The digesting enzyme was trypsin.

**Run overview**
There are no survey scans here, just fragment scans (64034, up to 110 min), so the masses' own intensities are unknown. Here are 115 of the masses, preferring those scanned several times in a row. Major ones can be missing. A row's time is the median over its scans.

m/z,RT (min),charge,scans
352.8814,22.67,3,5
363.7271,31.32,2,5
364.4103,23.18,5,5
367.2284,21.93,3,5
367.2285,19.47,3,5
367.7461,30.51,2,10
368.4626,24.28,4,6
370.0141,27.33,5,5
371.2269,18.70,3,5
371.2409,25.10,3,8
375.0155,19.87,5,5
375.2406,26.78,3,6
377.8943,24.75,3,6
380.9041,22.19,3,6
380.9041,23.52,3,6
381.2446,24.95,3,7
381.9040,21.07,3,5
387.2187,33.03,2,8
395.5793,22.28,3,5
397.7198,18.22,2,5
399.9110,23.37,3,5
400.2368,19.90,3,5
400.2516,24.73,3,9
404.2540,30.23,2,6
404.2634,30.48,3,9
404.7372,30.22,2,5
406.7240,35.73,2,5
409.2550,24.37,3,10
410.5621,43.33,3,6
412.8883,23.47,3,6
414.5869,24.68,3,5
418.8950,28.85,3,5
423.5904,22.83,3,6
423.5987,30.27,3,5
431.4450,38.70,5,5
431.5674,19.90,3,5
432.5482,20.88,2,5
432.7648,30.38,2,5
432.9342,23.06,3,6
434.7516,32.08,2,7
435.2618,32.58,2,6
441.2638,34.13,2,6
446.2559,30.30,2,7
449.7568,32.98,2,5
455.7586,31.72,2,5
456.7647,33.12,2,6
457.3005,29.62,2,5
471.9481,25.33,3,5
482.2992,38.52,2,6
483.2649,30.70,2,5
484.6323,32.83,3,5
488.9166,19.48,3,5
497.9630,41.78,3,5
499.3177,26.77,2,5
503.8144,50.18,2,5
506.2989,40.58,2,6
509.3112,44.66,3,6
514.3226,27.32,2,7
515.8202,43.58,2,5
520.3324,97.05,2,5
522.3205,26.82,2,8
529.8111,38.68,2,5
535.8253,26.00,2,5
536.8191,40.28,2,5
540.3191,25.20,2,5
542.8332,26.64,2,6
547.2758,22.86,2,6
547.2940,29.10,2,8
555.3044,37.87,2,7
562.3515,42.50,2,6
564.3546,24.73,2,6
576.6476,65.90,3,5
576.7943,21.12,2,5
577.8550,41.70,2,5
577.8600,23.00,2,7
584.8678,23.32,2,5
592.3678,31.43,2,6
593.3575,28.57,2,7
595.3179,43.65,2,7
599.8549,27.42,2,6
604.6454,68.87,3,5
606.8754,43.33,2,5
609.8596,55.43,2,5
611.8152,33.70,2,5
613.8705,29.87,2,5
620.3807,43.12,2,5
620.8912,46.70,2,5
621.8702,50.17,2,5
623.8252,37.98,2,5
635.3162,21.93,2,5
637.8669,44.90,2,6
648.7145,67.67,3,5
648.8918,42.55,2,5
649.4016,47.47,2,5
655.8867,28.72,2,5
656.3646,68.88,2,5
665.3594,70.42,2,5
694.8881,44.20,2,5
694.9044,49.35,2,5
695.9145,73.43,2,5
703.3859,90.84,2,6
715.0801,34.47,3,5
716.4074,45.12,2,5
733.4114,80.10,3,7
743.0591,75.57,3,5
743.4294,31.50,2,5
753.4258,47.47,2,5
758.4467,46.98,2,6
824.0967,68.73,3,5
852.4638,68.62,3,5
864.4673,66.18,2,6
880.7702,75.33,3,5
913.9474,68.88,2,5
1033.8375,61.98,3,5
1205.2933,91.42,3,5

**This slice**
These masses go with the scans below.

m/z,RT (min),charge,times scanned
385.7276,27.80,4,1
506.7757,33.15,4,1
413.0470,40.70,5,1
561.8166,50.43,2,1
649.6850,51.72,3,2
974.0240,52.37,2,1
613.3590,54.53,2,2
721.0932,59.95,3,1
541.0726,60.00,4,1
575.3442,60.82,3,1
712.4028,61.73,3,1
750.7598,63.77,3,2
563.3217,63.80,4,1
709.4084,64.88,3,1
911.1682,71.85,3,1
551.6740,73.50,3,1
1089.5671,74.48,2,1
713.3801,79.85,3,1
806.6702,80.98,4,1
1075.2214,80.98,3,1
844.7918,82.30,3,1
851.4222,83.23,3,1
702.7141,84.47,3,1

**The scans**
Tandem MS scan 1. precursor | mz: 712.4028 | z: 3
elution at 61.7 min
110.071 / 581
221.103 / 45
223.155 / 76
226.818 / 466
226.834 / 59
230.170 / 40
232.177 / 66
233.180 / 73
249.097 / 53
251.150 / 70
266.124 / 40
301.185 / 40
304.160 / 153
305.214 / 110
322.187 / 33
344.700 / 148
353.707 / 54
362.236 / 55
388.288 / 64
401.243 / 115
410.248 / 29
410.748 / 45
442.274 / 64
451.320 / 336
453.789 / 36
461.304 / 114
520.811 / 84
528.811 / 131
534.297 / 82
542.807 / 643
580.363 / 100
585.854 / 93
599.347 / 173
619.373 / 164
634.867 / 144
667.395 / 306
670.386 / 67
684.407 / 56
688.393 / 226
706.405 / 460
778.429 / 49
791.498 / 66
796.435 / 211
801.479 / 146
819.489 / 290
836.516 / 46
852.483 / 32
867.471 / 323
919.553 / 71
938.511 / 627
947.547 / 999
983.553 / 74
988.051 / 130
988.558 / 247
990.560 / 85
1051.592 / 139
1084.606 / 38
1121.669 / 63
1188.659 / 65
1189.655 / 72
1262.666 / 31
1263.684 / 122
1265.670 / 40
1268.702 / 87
Sequences that fit: {"[+304.2071]-GVSASIQHIAAESEK[+304.2071]": "99%"}
Peak annotations: 947.547 is b7, 542.807 is b8++, 938.511 is y6, 110.071 is imm. H, 706.405 is b5, 451.320 is y1, 867.471 is y5, 667.395 is y3, 819.489 is b6, 688.393 is b5-H2O, 796.435 is y4, 599.347 is b9++, 619.373 is b4, 801.479 is b6-H2O, 634.867 is b10++, 1051.592 is y7, 461.304 is b2, 305.214 is tag ion, 580.363 is y2, 534.297 is b8-NH3++, 223.155 is internal HI-CO, 1189.655 is y8 iso1, 919.553 is a7, 251.150 is internal HI, 670.386 is b11++, 791.498 is a6, 1188.659 is y8, 362.236 is b1, 778.429 is b13++, 266.124 is internal QH, 1084.606 is b8, 322.187 is internal HIA

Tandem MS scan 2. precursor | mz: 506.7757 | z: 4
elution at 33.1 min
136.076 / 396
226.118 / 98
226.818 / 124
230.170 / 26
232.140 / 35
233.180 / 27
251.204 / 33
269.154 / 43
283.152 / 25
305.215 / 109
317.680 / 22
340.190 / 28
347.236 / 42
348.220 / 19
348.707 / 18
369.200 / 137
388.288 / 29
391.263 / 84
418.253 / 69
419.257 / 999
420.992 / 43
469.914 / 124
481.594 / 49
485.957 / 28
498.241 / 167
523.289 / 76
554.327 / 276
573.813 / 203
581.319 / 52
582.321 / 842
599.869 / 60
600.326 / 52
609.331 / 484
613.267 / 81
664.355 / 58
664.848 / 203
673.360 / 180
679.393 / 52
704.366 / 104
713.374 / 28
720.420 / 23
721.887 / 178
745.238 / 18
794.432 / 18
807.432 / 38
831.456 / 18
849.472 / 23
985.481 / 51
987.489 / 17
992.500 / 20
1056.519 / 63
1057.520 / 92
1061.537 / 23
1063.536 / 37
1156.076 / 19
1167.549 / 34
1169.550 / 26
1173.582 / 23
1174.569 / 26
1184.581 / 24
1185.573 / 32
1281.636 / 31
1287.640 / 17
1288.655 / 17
Sequences that fit: {"[+304.2071]-NYPQATK[+304.2071]DEHGR": "99%"}
Peak annotations: 419.257 is b1, 582.321 is b2, 609.331 is y8++, 136.076 is imm. Y, 554.327 is a2, 664.848 is y9-NH3++, 573.813 is y7++, 673.360 is y9++, 721.887 is y10++, 498.241 is y4, 369.200 is y3, 305.215 is tag ion, 226.118 is internal PQ, 391.263 is a1, 613.267 is y5, 523.289 is y6++, 664.355 is y9-H2O++, 600.326 is y8-H2O++, 481.594 is y10+++, 807.432 is b4, 232.140 is y2, 713.374 is y10-NH3++, 720.420 is internal ATK[+304.2071]D

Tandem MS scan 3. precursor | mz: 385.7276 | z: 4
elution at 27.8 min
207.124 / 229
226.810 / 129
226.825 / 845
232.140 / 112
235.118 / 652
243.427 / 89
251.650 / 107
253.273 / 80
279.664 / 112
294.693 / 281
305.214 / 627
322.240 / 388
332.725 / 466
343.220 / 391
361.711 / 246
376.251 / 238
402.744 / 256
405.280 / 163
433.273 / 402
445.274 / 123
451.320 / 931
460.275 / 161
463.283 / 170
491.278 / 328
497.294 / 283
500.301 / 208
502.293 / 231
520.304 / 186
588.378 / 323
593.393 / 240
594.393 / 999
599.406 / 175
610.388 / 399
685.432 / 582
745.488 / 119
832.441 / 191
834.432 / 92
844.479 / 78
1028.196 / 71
Sequences that fit: {"[+304.2071]-QSTPHPHK[+304.2071]": "95%"}
Peak annotations: 451.320 is y1, 305.214 is tag ion, 685.432 is y3, 433.273 is b1, 343.220 is y3++, 588.378 is y2, 294.693 is y2++, 502.293 is b2-H2O, 520.304 is b2, 405.280 is a1, 460.275 is y5++

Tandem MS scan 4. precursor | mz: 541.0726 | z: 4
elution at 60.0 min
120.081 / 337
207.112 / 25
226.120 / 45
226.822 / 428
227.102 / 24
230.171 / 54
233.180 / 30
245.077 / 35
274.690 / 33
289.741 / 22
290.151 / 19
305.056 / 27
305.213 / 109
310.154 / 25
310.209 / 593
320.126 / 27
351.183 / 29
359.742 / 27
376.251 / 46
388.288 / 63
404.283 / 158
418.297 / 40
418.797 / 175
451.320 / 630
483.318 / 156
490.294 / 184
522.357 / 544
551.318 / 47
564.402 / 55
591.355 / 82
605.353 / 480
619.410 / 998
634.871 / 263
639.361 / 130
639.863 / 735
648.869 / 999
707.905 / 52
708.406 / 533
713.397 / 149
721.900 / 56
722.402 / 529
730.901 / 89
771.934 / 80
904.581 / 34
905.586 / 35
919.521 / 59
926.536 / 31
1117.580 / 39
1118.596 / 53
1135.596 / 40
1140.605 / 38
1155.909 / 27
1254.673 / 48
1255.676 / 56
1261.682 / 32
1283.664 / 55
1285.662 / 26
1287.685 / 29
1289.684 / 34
Sequences that fit: {"[+304.2071]-VK[+304.2071]EDESFVPAK[+304.2071]": "99%"}
Peak annotations: 648.869 is b6++, 619.410 is y3, 639.863 is b6-H2O++, 451.320 is y1, 310.209 is y3++, 522.357 is y2, 722.402 is b7++, 605.353 is b5++, 120.081 is imm. F, 418.797 is b2++, 404.283 is b1, 483.318 is b3++, 713.397 is b7-H2O++, 305.213 is tag ion, 771.934 is b8++, 245.077 is internal ED, 359.742 is y4++

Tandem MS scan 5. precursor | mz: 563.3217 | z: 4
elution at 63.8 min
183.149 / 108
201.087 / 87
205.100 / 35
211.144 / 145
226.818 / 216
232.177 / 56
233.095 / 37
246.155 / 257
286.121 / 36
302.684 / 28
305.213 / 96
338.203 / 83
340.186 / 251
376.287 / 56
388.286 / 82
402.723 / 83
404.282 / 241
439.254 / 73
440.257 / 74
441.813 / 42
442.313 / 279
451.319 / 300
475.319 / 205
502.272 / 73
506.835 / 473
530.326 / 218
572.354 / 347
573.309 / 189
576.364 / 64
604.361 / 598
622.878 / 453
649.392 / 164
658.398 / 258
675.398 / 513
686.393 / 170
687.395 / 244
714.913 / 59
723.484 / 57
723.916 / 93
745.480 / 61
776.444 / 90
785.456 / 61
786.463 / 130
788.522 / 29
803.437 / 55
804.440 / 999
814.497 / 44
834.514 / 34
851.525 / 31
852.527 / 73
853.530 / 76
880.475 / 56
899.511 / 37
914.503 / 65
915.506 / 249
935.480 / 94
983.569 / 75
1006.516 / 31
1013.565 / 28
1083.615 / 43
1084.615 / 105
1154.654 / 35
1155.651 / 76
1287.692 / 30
Sequences that fit: {"[+304.2071]-VAEAEMATMEK[+304.2071]K[+304.2071]": "99%"}
Peak annotations: 804.440 is b5, 604.361 is b3, 675.398 is b4, 506.835 is y3++, 622.878 is y5++, 572.354 is y4++, 451.319 is y1, 442.313 is y2++, 658.398 is y6++, 404.282 is b1, 475.319 is b2, 649.392 is y6-H2O++, 305.213 is tag ion, 935.480 is b6, 723.916 is y7++, 776.444 is a5, 201.087 is internal AE, 576.364 is a3, 714.913 is y7-H2O++, 376.287 is a1, 233.095 is internal TM, 205.100 is internal TM-CO, 1006.516 is b7

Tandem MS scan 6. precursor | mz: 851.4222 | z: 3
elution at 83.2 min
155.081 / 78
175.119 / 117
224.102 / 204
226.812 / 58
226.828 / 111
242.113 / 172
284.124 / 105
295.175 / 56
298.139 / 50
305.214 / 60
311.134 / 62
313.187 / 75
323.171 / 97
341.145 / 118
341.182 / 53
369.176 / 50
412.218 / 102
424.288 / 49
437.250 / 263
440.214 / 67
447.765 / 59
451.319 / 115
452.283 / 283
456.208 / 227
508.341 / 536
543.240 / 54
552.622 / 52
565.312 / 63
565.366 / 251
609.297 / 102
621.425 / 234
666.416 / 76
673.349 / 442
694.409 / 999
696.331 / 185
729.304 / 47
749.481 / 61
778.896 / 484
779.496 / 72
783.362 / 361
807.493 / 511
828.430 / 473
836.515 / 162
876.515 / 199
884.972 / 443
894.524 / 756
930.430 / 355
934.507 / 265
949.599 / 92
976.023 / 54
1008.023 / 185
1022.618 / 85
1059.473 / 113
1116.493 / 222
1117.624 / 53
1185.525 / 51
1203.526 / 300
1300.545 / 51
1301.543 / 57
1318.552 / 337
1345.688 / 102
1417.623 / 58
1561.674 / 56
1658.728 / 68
Sequences that fit: {"[+304.2071]-FLEISPGSVDSGEFSSGDYVR": "99%"}
Peak annotations: 694.409 is b3, 894.524 is b5, 807.493 is b4, 783.362 is y7, 930.430 is y8, 1318.552 is y12, 1203.526 is y11, 452.283 is b1, 437.250 is y3, 565.366 is b2, 456.208 is internal PGSVD, 1116.493 is y10, 224.102 is internal SPG-H2O, 876.515 is b5-H2O, 696.331 is y6, 242.113 is internal SPG, 175.119 is y1, 1059.473 is y9, 609.297 is y5, 155.081 is internal PG, 666.416 is a3, 779.496 is a4, 1658.728 is y16, 305.214 is tag ion, 1417.623 is y13, 1301.543 is y12-H2O iso1, 1561.674 is y15, 543.240 is internal PGSVDS, 1117.624 is b8-H2O, 341.182 is internal PGSV, 1185.525 is y11-H2O, 1300.545 is y12-H2O, 424.288 is a1
Likely co-fragmented peptide: [+304.2071]-DEVRPIDTDPNVLVM[+15.9949]PADGVISQLGK[+304.2071], 4+, precursor 851.46. Ions: 451.319 is y1, 508.341 is y2, 621.425 is y3, 749.481 is y4, 836.515 is y5, 949.599 is y6, 1345.688 is b9

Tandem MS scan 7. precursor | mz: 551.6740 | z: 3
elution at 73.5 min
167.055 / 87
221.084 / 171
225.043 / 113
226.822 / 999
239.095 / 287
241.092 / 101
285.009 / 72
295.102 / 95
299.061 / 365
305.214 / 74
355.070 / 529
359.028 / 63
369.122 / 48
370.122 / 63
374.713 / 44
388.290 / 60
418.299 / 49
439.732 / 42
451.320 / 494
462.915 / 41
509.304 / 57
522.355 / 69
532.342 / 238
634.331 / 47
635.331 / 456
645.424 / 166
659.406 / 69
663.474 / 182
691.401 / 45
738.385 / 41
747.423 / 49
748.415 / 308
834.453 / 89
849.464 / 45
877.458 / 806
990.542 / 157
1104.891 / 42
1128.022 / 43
Sequences that fit: {"[+304.2071]-NSELEIIVK[+304.2071]": "85%"}
Peak annotations: 877.458 is b5, 451.320 is y1, 635.331 is b3, 748.415 is b4, 663.474 is y3, 990.542 is b6, 305.214 is tag ion, 849.464 is a5

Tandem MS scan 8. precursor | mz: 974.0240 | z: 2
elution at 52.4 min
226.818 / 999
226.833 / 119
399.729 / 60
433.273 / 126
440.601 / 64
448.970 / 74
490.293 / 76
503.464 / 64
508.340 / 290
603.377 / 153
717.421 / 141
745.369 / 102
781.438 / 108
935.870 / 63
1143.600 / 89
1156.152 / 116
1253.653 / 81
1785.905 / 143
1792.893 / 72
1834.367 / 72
Sequences that fit: {"[+304.2071]-QGINSGASFSADGK[+304.2071]": "99%"}
Peak annotations: 508.340 is y2, 603.377 is b3, 717.421 is b4, 433.273 is b1, 781.438 is y5, 1143.600 is y9, 1253.653 is b10, 490.293 is b2

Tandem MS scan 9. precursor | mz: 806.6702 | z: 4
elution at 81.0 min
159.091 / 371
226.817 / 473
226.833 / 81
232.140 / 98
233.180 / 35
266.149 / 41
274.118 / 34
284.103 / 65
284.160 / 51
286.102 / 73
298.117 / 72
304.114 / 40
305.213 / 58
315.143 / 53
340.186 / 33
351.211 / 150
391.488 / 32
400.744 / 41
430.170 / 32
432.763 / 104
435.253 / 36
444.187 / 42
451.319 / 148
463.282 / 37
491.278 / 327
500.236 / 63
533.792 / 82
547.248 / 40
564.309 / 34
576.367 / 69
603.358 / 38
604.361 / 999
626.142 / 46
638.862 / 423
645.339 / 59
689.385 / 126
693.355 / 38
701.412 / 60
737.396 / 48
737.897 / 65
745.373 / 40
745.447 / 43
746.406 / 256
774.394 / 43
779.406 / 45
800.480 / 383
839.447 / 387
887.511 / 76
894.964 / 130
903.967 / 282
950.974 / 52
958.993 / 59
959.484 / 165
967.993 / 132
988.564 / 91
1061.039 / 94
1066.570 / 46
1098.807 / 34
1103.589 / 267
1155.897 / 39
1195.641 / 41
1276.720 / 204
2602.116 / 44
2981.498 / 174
Sequences that fit: {"[+304.2071]-GELPVSTDWQEWNTPISDK[+304.2071]AEGR": "99%"}
Peak annotations: 604.361 is b3, 638.862 is y9++, 839.447 is y12++, 800.480 is b5, 159.091 is imm. W, 491.278 is b2, 903.967 is y13++, 1103.589 is b8, 746.406 is y11++, 1276.720 is y9, 959.484 is y14-NH3++, 967.993 is y14++, 894.964 is y13-H2O++, 689.385 is y10++, 432.763 is y5++, 232.140 is y2, 1061.039 is y15++, 988.564 is b7, 533.792 is y7++, 887.511 is b6, 286.102 is internal STD-H2O, 576.367 is a3, 737.897 is y11-NH3++, 500.236 is internal PVSTD, 701.412 is b4, 958.993 is y14-H2O++, 305.213 is tag ion, 315.143 is internal WQ, 284.160 is internal PVS, 737.396 is y11-H2O++, 1066.570 is y7, 444.187 is internal WQE, 266.149 is internal PVS-H2O, 304.114 is internal STD, 463.282 is a2, 340.186 is internal ELP, 430.170 is internal DWQ

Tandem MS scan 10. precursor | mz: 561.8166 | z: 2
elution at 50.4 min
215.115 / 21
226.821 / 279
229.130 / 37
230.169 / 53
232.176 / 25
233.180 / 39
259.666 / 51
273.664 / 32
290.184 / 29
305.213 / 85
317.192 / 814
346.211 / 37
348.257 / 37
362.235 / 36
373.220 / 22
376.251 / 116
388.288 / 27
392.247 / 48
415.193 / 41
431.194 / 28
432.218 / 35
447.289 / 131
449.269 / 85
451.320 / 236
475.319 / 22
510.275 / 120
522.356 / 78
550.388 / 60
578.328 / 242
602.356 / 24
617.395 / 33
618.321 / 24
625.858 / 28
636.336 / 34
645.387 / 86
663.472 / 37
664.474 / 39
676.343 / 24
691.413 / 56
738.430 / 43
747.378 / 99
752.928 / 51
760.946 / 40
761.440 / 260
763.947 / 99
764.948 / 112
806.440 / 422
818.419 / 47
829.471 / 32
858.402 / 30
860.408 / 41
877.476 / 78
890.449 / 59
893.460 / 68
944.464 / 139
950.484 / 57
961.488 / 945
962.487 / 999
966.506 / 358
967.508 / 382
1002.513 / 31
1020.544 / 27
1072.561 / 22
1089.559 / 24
Sequences that fit: {"[+304.2071]-AAMLDAAR": "99%"}
Peak annotations: 317.192 is y3, 806.440 is b5, 578.328 is b3, 447.289 is b2, 376.251 is b1, 747.378 is y7, 305.213 is tag ion, 877.476 is b6, 691.413 is b4, 415.193 is y4-NH3, 229.130 is y2-NH3, 348.257 is a1, 432.218 is y4, 431.194 is internal AMLD, 676.343 is y6

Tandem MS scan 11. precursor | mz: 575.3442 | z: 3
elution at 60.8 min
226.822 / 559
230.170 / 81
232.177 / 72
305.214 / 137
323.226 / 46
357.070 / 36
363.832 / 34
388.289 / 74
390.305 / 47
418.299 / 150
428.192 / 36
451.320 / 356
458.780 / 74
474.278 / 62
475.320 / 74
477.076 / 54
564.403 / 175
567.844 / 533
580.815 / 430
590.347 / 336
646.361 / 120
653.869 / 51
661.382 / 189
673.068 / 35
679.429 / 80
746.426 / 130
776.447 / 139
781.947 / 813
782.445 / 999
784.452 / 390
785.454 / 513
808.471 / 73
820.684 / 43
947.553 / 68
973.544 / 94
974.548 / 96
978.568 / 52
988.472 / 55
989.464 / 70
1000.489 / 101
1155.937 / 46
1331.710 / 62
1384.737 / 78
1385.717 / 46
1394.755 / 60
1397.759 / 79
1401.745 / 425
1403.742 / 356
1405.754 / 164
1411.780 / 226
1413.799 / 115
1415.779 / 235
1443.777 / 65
Sequences that fit: {"[+304.2071]-LGDAVREDLK[+304.2071]": "99%"}
Peak annotations: 567.844 is y7++, 580.815 is b8++, 451.320 is y1, 590.347 is b3, 661.382 is b4, 564.403 is y2, 418.299 is b1, 305.214 is tag ion, 679.429 is y3, 458.780 is b6++, 475.320 is b2, 808.471 is y4, 947.553 is y5-NH3, 474.278 is y5-NH3++, 653.869 is y9++, 390.305 is a1

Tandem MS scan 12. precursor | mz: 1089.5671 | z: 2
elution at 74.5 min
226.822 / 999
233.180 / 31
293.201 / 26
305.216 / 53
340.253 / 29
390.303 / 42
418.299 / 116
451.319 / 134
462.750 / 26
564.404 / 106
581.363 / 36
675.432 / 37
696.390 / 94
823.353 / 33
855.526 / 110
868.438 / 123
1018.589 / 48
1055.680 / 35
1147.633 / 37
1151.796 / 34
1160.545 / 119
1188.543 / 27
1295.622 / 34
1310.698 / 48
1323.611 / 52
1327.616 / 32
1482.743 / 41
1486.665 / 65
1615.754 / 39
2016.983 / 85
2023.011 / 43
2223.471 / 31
Sequences that fit: {"[+304.2071]-IYDGDYEYYQLK[+304.2071]": "99%"}
Peak annotations: 451.319 is y1, 868.438 is b5, 1160.545 is b7, 418.299 is b1, 855.526 is y4, 564.404 is y2, 696.390 is b3, 1486.665 is b9, 305.216 is tag ion, 1323.611 is b8, 1310.698 is y7, 1018.589 is y5, 390.303 is a1, 1482.743 is y9, 1147.633 is y6, 675.432 is y3-NH3, 581.363 is b2

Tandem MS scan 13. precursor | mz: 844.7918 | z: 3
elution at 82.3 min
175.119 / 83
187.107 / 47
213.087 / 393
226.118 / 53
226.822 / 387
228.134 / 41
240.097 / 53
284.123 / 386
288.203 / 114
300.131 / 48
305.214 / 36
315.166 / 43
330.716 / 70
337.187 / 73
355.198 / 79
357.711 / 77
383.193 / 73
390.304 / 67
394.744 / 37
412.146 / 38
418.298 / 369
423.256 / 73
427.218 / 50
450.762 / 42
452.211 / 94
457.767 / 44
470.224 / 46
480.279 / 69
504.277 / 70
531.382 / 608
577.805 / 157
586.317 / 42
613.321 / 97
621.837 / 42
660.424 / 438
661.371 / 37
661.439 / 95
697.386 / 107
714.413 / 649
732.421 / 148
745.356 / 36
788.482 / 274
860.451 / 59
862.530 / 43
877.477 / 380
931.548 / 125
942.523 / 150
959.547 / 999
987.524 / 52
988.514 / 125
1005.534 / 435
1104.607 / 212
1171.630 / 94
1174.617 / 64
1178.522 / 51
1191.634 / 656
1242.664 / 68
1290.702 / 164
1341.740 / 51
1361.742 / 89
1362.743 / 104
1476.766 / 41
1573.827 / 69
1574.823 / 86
Sequences that fit: {"[+304.2071]-LIEQGNPDAVSVQYPLSELR": "99%"}
Peak annotations: 959.547 is b6, 1191.634 is y10, 714.413 is y6, 531.382 is b2, 660.424 is b3, 1005.534 is y8, 213.087 is internal PD, 284.123 is internal PDA, 877.477 is y7, 418.298 is b1, 788.482 is b4, 1104.607 is y9, 1290.702 is y11, 942.523 is b6-NH3, 931.548 is a6, 988.514 is y8-NH3, 288.203 is y2, 697.386 is y6-NH3, 1362.743 is y12 iso1, 1171.630 is b8, 1361.742 is y12, 1574.823 is y14 iso1, 175.119 is y1, 357.711 is y6++, 383.193 is internal PDAV, 504.277 is y4, 1573.827 is y14, 1242.664 is b9, 390.304 is a1, 1174.617 is y10-NH3, 860.451 is y7-NH3, 987.524 is y8-H2O, 1341.740 is b10, 427.218 is internal PLSE, 300.131 is internal QGN, 187.107 is internal VS, 470.224 is internal PDAVS, 315.166 is internal SVQ, 1476.766 is y13, 228.134 is internal VQ, 305.214 is tag ion

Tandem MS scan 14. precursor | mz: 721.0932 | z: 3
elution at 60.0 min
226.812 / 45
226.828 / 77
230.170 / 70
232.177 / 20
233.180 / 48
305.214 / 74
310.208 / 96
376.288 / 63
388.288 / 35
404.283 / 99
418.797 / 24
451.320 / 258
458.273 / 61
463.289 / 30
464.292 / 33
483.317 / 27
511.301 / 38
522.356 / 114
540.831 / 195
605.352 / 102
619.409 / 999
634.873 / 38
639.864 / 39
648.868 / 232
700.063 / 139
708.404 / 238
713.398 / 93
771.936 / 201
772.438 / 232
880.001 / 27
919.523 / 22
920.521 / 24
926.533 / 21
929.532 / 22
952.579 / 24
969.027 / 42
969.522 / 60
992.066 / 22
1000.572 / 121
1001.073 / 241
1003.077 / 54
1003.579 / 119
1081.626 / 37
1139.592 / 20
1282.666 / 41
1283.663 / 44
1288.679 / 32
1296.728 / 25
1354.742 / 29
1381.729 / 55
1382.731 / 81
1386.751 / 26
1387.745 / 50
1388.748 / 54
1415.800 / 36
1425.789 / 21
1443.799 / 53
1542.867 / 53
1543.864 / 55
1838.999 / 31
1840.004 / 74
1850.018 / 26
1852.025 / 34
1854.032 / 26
The same neutral mass as scan 4, in a different charge state and at about the same time. Recurring here: that scan's b3++, b5++, b6++, b8++, y1, y2, y3 and y3++.
Sequences that fit: {"[+304.2071]-VK[+304.2071]EDESFVPAK[+304.2071]": "99%"}
Peak annotations: 619.409 is y3, 451.320 is y1, 772.438 is b8++ iso1, 648.868 is b6++, 771.936 is b8++, 540.831 is b4++, 522.356 is y2, 605.352 is b5++, 404.283 is b1, 310.208 is y3++, 713.398 is b7-H2O++, 305.214 is tag ion, 376.288 is a1, 1543.864 is b8 iso1, 1542.867 is b8, 1443.799 is b7, 639.864 is b6-H2O++, 1081.626 is y7, 1415.800 is a7, 483.317 is b3++, 1296.728 is b6, 418.797 is b2++, 952.579 is y6, 1425.789 is b7-H2O

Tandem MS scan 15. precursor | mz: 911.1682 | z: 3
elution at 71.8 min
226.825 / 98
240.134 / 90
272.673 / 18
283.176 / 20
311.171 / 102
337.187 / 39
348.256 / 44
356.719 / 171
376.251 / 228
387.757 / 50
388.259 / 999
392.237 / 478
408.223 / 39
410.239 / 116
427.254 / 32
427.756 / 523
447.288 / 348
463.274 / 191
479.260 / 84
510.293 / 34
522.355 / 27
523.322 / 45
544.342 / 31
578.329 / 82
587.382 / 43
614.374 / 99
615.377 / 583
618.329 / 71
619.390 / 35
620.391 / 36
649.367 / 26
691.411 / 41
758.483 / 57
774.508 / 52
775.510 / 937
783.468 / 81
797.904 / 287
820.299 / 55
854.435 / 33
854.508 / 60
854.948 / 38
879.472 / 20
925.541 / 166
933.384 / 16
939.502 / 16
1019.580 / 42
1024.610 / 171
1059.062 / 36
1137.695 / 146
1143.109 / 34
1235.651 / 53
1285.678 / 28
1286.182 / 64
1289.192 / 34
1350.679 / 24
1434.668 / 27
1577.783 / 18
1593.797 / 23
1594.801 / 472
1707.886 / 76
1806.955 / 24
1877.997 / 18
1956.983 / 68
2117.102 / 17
Sequences that fit: {"[+304.2071]-AAPAPAAAVIPFDTDEDPRAK[+304.2071]": "99%"}
Peak annotations: 388.259 is y4++, 775.510 is y4, 615.377 is b4, 1594.801 is y11, 447.288 is b2, 797.904 is y11++, 376.251 is b1, 1024.610 is b9, 925.541 is b8, 1137.695 is b10, 410.239 is internal PAAAV, 311.171 is internal APAA, 240.134 is internal APA, 479.260 is internal PAPAAA, 783.468 is b6, 1707.886 is y12, 618.329 is y8++, 1956.983 is b17, 854.508 is b7, 758.483 is y4-NH3, 1235.651 is y8, 523.322 is internal PAAAVI, 348.256 is a1, 587.382 is a4, 1019.580 is y6, 337.187 is internal APAP, 408.223 is internal PAPAA, 1059.062 is y17++, 1143.109 is y19++, 510.293 is y6++, 544.342 is b3, 522.355 is y2, 1806.955 is y13, 1350.679 is y9, 1577.783 is y11-NH3, 1877.997 is y14, 2117.102 is y17, 939.502 is y14++

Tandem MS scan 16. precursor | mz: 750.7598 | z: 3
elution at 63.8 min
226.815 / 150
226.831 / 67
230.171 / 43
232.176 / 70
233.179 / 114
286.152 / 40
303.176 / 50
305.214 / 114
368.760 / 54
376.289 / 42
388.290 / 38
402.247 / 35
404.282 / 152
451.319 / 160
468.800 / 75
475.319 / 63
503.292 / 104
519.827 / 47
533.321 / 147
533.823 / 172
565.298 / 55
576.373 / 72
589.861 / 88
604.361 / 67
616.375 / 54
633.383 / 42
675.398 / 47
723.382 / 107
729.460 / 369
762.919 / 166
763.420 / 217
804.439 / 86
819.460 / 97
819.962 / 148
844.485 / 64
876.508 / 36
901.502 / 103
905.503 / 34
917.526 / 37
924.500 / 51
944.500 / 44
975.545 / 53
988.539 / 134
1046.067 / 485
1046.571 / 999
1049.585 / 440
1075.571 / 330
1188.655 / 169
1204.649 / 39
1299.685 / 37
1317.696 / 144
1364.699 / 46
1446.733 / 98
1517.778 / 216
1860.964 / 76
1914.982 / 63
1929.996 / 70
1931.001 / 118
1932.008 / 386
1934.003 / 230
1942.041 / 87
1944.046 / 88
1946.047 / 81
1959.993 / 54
The same neutral mass as scan 5, in a different charge state and at about the same time. The peaks in common include scan 5's b1, b2, b3, b4, b5 and y1.
Sequences that fit: {"[+304.2071]-VAEAEMATMEK[+304.2071]K[+304.2071]": "90%"}
Peak annotations: 451.319 is y1, 404.282 is b1, 305.214 is tag ion, 804.439 is b5, 604.361 is b3, 475.319 is b2, 675.398 is b4, 376.289 is a1

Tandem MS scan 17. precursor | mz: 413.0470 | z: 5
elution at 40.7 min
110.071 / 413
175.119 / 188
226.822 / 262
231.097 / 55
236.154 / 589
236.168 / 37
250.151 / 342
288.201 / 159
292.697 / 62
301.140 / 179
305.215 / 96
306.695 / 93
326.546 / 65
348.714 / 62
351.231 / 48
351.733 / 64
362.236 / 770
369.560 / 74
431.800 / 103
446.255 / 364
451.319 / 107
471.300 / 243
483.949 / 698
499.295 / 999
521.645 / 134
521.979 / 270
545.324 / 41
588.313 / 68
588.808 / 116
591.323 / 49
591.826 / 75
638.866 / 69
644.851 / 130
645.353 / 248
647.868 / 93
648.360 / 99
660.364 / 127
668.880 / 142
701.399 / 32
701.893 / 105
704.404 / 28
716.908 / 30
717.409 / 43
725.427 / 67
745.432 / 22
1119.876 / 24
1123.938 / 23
Sequences that fit: {"[+304.2071]-GHILTEEDK[+304.2071]VRR": "90%"}
Peak annotations: 499.295 is b2, 362.236 is b1, 483.949 is y9+++, 110.071 is imm. H, 446.255 is y8+++, 250.151 is b2++, 471.300 is a2, 175.119 is y1, 288.201 is y4+++, 668.880 is y8++, 521.645 is y10+++, 660.364 is y8-NH3++, 431.800 is y4++, 305.215 is tag ion, 306.695 is b3++, 369.560 is y6+++, 725.427 is y9++, 326.546 is y5+++, 231.097 is internal TE, 717.409 is y9-NH3++ iso1, 545.324 is y6-NH3++, 716.908 is y9-NH3++

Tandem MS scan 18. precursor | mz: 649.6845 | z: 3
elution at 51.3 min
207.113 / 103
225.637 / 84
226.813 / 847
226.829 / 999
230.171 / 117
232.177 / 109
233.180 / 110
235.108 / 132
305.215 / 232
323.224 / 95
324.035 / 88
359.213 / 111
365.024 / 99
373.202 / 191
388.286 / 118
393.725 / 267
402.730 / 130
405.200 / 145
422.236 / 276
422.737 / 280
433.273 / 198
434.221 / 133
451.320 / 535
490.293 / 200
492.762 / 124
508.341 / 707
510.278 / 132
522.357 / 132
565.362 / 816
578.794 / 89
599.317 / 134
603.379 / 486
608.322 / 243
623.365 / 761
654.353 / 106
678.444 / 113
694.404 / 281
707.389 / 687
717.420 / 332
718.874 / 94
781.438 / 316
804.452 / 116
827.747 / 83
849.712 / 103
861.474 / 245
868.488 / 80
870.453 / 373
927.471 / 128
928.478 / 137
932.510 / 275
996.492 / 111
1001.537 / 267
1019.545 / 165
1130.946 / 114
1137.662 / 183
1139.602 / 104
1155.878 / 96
The same neutral mass as scan 8, in a different charge state. Recurring here: scan 8's b1, b2, b3, b4, y2 and y5.
Sequences that fit: {"[+304.2071]-QGINSGASFSADGK[+304.2071]": "99%"}
Peak annotations: 623.365 is y3, 508.341 is y2, 451.320 is y1, 603.379 is b3, 717.420 is b4, 781.438 is y5, 694.404 is y4, 932.510 is b7, 1001.537 is b8-H2O, 861.474 is b6, 305.215 is tag ion, 490.293 is b2, 433.273 is b1, 1019.545 is b8, 804.452 is b5
Likely co-fragmented peptide: [+304.2071]-SSEVYGQTNIGGK[+304.2071], 3+, precursor 650.03. Ions: 565.362 is y3, 608.322 is b3, 678.444 is y4, 707.389 is b4, 870.453 is b5, 927.471 is b6

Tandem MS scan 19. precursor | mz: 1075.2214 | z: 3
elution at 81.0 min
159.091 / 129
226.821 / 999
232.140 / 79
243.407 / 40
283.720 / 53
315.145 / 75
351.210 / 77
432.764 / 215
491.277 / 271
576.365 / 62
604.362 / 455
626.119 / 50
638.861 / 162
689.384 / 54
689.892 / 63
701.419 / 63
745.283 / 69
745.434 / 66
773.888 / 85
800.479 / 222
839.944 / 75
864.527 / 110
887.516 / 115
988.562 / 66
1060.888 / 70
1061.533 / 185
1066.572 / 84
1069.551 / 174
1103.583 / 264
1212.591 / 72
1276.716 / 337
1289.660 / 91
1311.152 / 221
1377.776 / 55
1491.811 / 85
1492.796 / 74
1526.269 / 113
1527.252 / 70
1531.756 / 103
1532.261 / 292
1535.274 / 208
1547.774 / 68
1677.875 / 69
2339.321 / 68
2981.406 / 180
The same neutral mass as scan 9, in a different charge state and at about the same time. The peaks in common include that scan's b7, b8, y2, y5++, y7, y9, y9++ and y10++.
Sequences that fit: {"[+304.2071]-GELPVSTDWQEWNTPISDK[+304.2071]AEGR": "99%"}
Peak annotations: 604.362 is b3, 1276.716 is y9, 491.277 is b2, 1103.583 is b8, 800.479 is b5, 432.764 is y5++, 1069.551 is p-NH3+++, 638.861 is y9++, 159.091 is imm. W, 887.516 is b6, 864.527 is y5, 1289.660 is b9, 1491.811 is y11, 1066.572 is y7, 232.140 is y2, 315.145 is internal WQ, 1212.591 is y18++, 1677.875 is y12, 988.562 is b7, 701.419 is b4, 689.892 is y10++ iso1, 576.365 is a3, 1377.776 is y10, 689.384 is y10++

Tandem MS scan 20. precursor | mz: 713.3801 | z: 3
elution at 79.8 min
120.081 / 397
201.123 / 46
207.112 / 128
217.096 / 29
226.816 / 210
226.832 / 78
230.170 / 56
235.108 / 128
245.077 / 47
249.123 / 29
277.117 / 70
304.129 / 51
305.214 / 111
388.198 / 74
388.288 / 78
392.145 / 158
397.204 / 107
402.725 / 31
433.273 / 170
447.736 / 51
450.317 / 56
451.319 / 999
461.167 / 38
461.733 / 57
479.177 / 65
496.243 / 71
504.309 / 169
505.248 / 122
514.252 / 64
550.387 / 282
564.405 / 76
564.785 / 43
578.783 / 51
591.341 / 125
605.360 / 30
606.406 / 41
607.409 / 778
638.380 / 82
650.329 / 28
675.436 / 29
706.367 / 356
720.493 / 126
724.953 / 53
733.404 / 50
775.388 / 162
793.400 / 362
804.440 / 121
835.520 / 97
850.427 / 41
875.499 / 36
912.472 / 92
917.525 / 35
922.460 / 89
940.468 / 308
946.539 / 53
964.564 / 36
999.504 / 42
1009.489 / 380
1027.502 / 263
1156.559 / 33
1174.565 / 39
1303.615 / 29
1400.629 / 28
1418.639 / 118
Sequences that fit: {"[+304.2071]-QASDSFSFEDLGVK[+304.2071]": "99%"}
Peak annotations: 451.319 is y1, 607.409 is y3, 120.081 is imm. F, 1009.489 is b7-H2O, 793.400 is b5, 706.367 is b4, 940.468 is b6, 550.387 is y2, 1027.502 is b7, 433.273 is b1, 504.309 is b2, 775.388 is b5-H2O, 392.145 is internal FED, 235.108 is internal SF, 207.112 is internal SF-CO, 720.493 is y4, 591.341 is b3, 1418.639 is b10, 305.214 is tag ion, 835.520 is y5, 912.472 is a6, 922.460 is b6-H2O, 277.117 is internal FE, 479.177 is internal SFED, 245.077 is internal ED, 999.504 is a7, 1174.565 is b8, 964.564 is y6, 1156.559 is b8-H2O, 249.123 is internal FE-CO, 1303.615 is b9, 217.096 is internal SF-H2O, 1400.629 is b10-H2O

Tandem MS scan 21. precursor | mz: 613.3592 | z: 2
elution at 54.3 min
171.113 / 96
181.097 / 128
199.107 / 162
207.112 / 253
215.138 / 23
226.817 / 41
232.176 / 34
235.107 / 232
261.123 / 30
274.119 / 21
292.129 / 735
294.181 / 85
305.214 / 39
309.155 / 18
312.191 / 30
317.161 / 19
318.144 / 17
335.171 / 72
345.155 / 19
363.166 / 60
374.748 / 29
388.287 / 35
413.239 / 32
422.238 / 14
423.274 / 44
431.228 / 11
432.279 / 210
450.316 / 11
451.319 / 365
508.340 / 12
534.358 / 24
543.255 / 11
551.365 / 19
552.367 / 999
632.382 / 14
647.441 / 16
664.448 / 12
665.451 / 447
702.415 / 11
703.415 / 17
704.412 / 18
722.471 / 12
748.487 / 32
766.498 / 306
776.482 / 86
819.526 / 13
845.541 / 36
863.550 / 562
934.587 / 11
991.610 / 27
Sequences that fit: {"SFGAPTITK[+304.2071]": "99%"}
Peak annotations: 552.367 is y2, 292.129 is b3, 863.550 is y5, 665.451 is y3, 451.319 is y1, 766.498 is y4, 207.112 is a2, 235.107 is b2, 432.279 is y5++, 199.107 is internal PT, 181.097 is internal PT-H2O, 171.113 is internal PT-CO, 294.181 is internal PTI-H2O, 335.171 is a4, 363.166 is b4, 423.274 is y5-H2O++, 305.214 is tag ion, 845.541 is y5-H2O, 748.487 is y4-H2O, 413.239 is internal PTIT, 312.191 is internal PTI, 374.748 is y4-H2O++, 991.610 is y7, 534.358 is y2-H2O, 215.138 is internal TI, 274.119 is b3-H2O, 345.155 is b4-H2O, 647.441 is y3-H2O, 934.587 is y6, 543.255 is b6-H2O

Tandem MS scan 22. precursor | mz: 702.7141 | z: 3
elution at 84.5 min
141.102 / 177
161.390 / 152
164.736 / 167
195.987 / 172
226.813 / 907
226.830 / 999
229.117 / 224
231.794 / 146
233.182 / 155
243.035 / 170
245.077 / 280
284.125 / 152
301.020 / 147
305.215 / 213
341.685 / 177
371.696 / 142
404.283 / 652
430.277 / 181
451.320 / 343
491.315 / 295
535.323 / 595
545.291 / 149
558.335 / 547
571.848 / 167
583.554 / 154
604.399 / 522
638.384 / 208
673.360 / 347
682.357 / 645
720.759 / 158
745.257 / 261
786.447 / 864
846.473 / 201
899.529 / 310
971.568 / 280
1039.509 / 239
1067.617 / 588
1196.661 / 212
Sequences that fit: {"[+304.2071]-VMM[+15.9949]IDEPAILDQAIAR": "98%"}
Peak annotations: 786.447 is y7, 404.283 is b1, 682.357 is b3, 535.323 is b2, 1067.617 is y10, 558.335 is y5, 673.360 is y6, 899.529 is y8, 245.077 is internal DE, 1039.509 is b6, 229.117 is internal ID, 305.215 is tag ion, 1196.661 is y11, 846.473 is b5-CH4SO, 430.277 is y4

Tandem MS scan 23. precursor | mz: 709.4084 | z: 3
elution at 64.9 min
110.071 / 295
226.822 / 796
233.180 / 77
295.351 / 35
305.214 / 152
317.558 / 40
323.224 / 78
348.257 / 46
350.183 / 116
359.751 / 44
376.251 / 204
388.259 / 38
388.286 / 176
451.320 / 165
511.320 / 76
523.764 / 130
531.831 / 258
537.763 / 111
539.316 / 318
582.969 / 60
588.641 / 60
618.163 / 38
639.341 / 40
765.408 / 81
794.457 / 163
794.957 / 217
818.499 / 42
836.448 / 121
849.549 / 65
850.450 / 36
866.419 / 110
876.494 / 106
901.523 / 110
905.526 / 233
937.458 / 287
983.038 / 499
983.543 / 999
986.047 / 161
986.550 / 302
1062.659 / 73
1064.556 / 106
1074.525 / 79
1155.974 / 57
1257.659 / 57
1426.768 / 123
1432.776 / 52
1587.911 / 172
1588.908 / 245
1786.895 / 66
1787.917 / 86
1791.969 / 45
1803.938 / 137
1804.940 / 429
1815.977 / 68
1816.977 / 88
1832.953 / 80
Sequences that fit: {"[+304.2071]-AYPEALDNVK[+304.2071]LER": "99%"}
Peak annotations: 539.316 is b2, 531.831 is y6++, 1588.908 is y11 iso1, 794.957 is y11++ iso1, 376.251 is b1, 1587.911 is y11, 794.457 is y11++, 305.214 is tag ion, 836.448 is b5, 1064.556 is b7, 765.408 is b4, 511.320 is a2, 1062.659 is y6, 849.549 is y4, 348.257 is a1

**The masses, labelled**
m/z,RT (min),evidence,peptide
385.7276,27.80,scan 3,[+304.2071]-QSTPHPHK[+304.2071]
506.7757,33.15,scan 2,[+304.2071]-NYPQATK[+304.2071]DEHGR
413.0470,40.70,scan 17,[+304.2071]-GHILTEEDK[+304.2071]VRR
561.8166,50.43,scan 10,[+304.2071]-AAMLDAAR
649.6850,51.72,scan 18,[+304.2071]-QGINSGASFSADGK[+304.2071]
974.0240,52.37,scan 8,[+304.2071]-QGINSGASFSADGK[+304.2071]
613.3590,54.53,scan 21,SFGAPTITK[+304.2071]
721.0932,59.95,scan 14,[+304.2071]-VK[+304.2071]EDESFVPAK[+304.2071]
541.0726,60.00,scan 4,[+304.2071]-VK[+304.2071]EDESFVPAK[+304.2071]
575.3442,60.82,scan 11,[+304.2071]-LGDAVREDLK[+304.2071]
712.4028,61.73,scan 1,[+304.2071]-GVSASIQHIAAESEK[+304.2071]
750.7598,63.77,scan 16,[+304.2071]-VAEAEMATMEK[+304.2071]K[+304.2071]
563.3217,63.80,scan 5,[+304.2071]-VAEAEMATMEK[+304.2071]K[+304.2071]
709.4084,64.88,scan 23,[+304.2071]-AYPEALDNVK[+304.2071]LER
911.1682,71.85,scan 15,[+304.2071]-AAPAPAAAVIPFDTDEDPRAK[+304.2071]
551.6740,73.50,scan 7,[+304.2071]-NSELEIIVK[+304.2071]
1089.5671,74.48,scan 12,[+304.2071]-IYDGDYEYYQLK[+304.2071]
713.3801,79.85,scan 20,[+304.2071]-QASDSFSFEDLGVK[+304.2071]
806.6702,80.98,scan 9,[+304.2071]-GELPVSTDWQEWNTPISDK[+304.2071]AEGR
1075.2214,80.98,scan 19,[+304.2071]-GELPVSTDWQEWNTPISDK[+304.2071]AEGR
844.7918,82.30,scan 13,[+304.2071]-LIEQGNPDAVSVQYPLSELR
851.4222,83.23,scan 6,[+304.2071]-FLEISPGSVDSGEFSSGDYVR
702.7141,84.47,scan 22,[+304.2071]-VMM[+15.9949]IDEPAILDQAIAR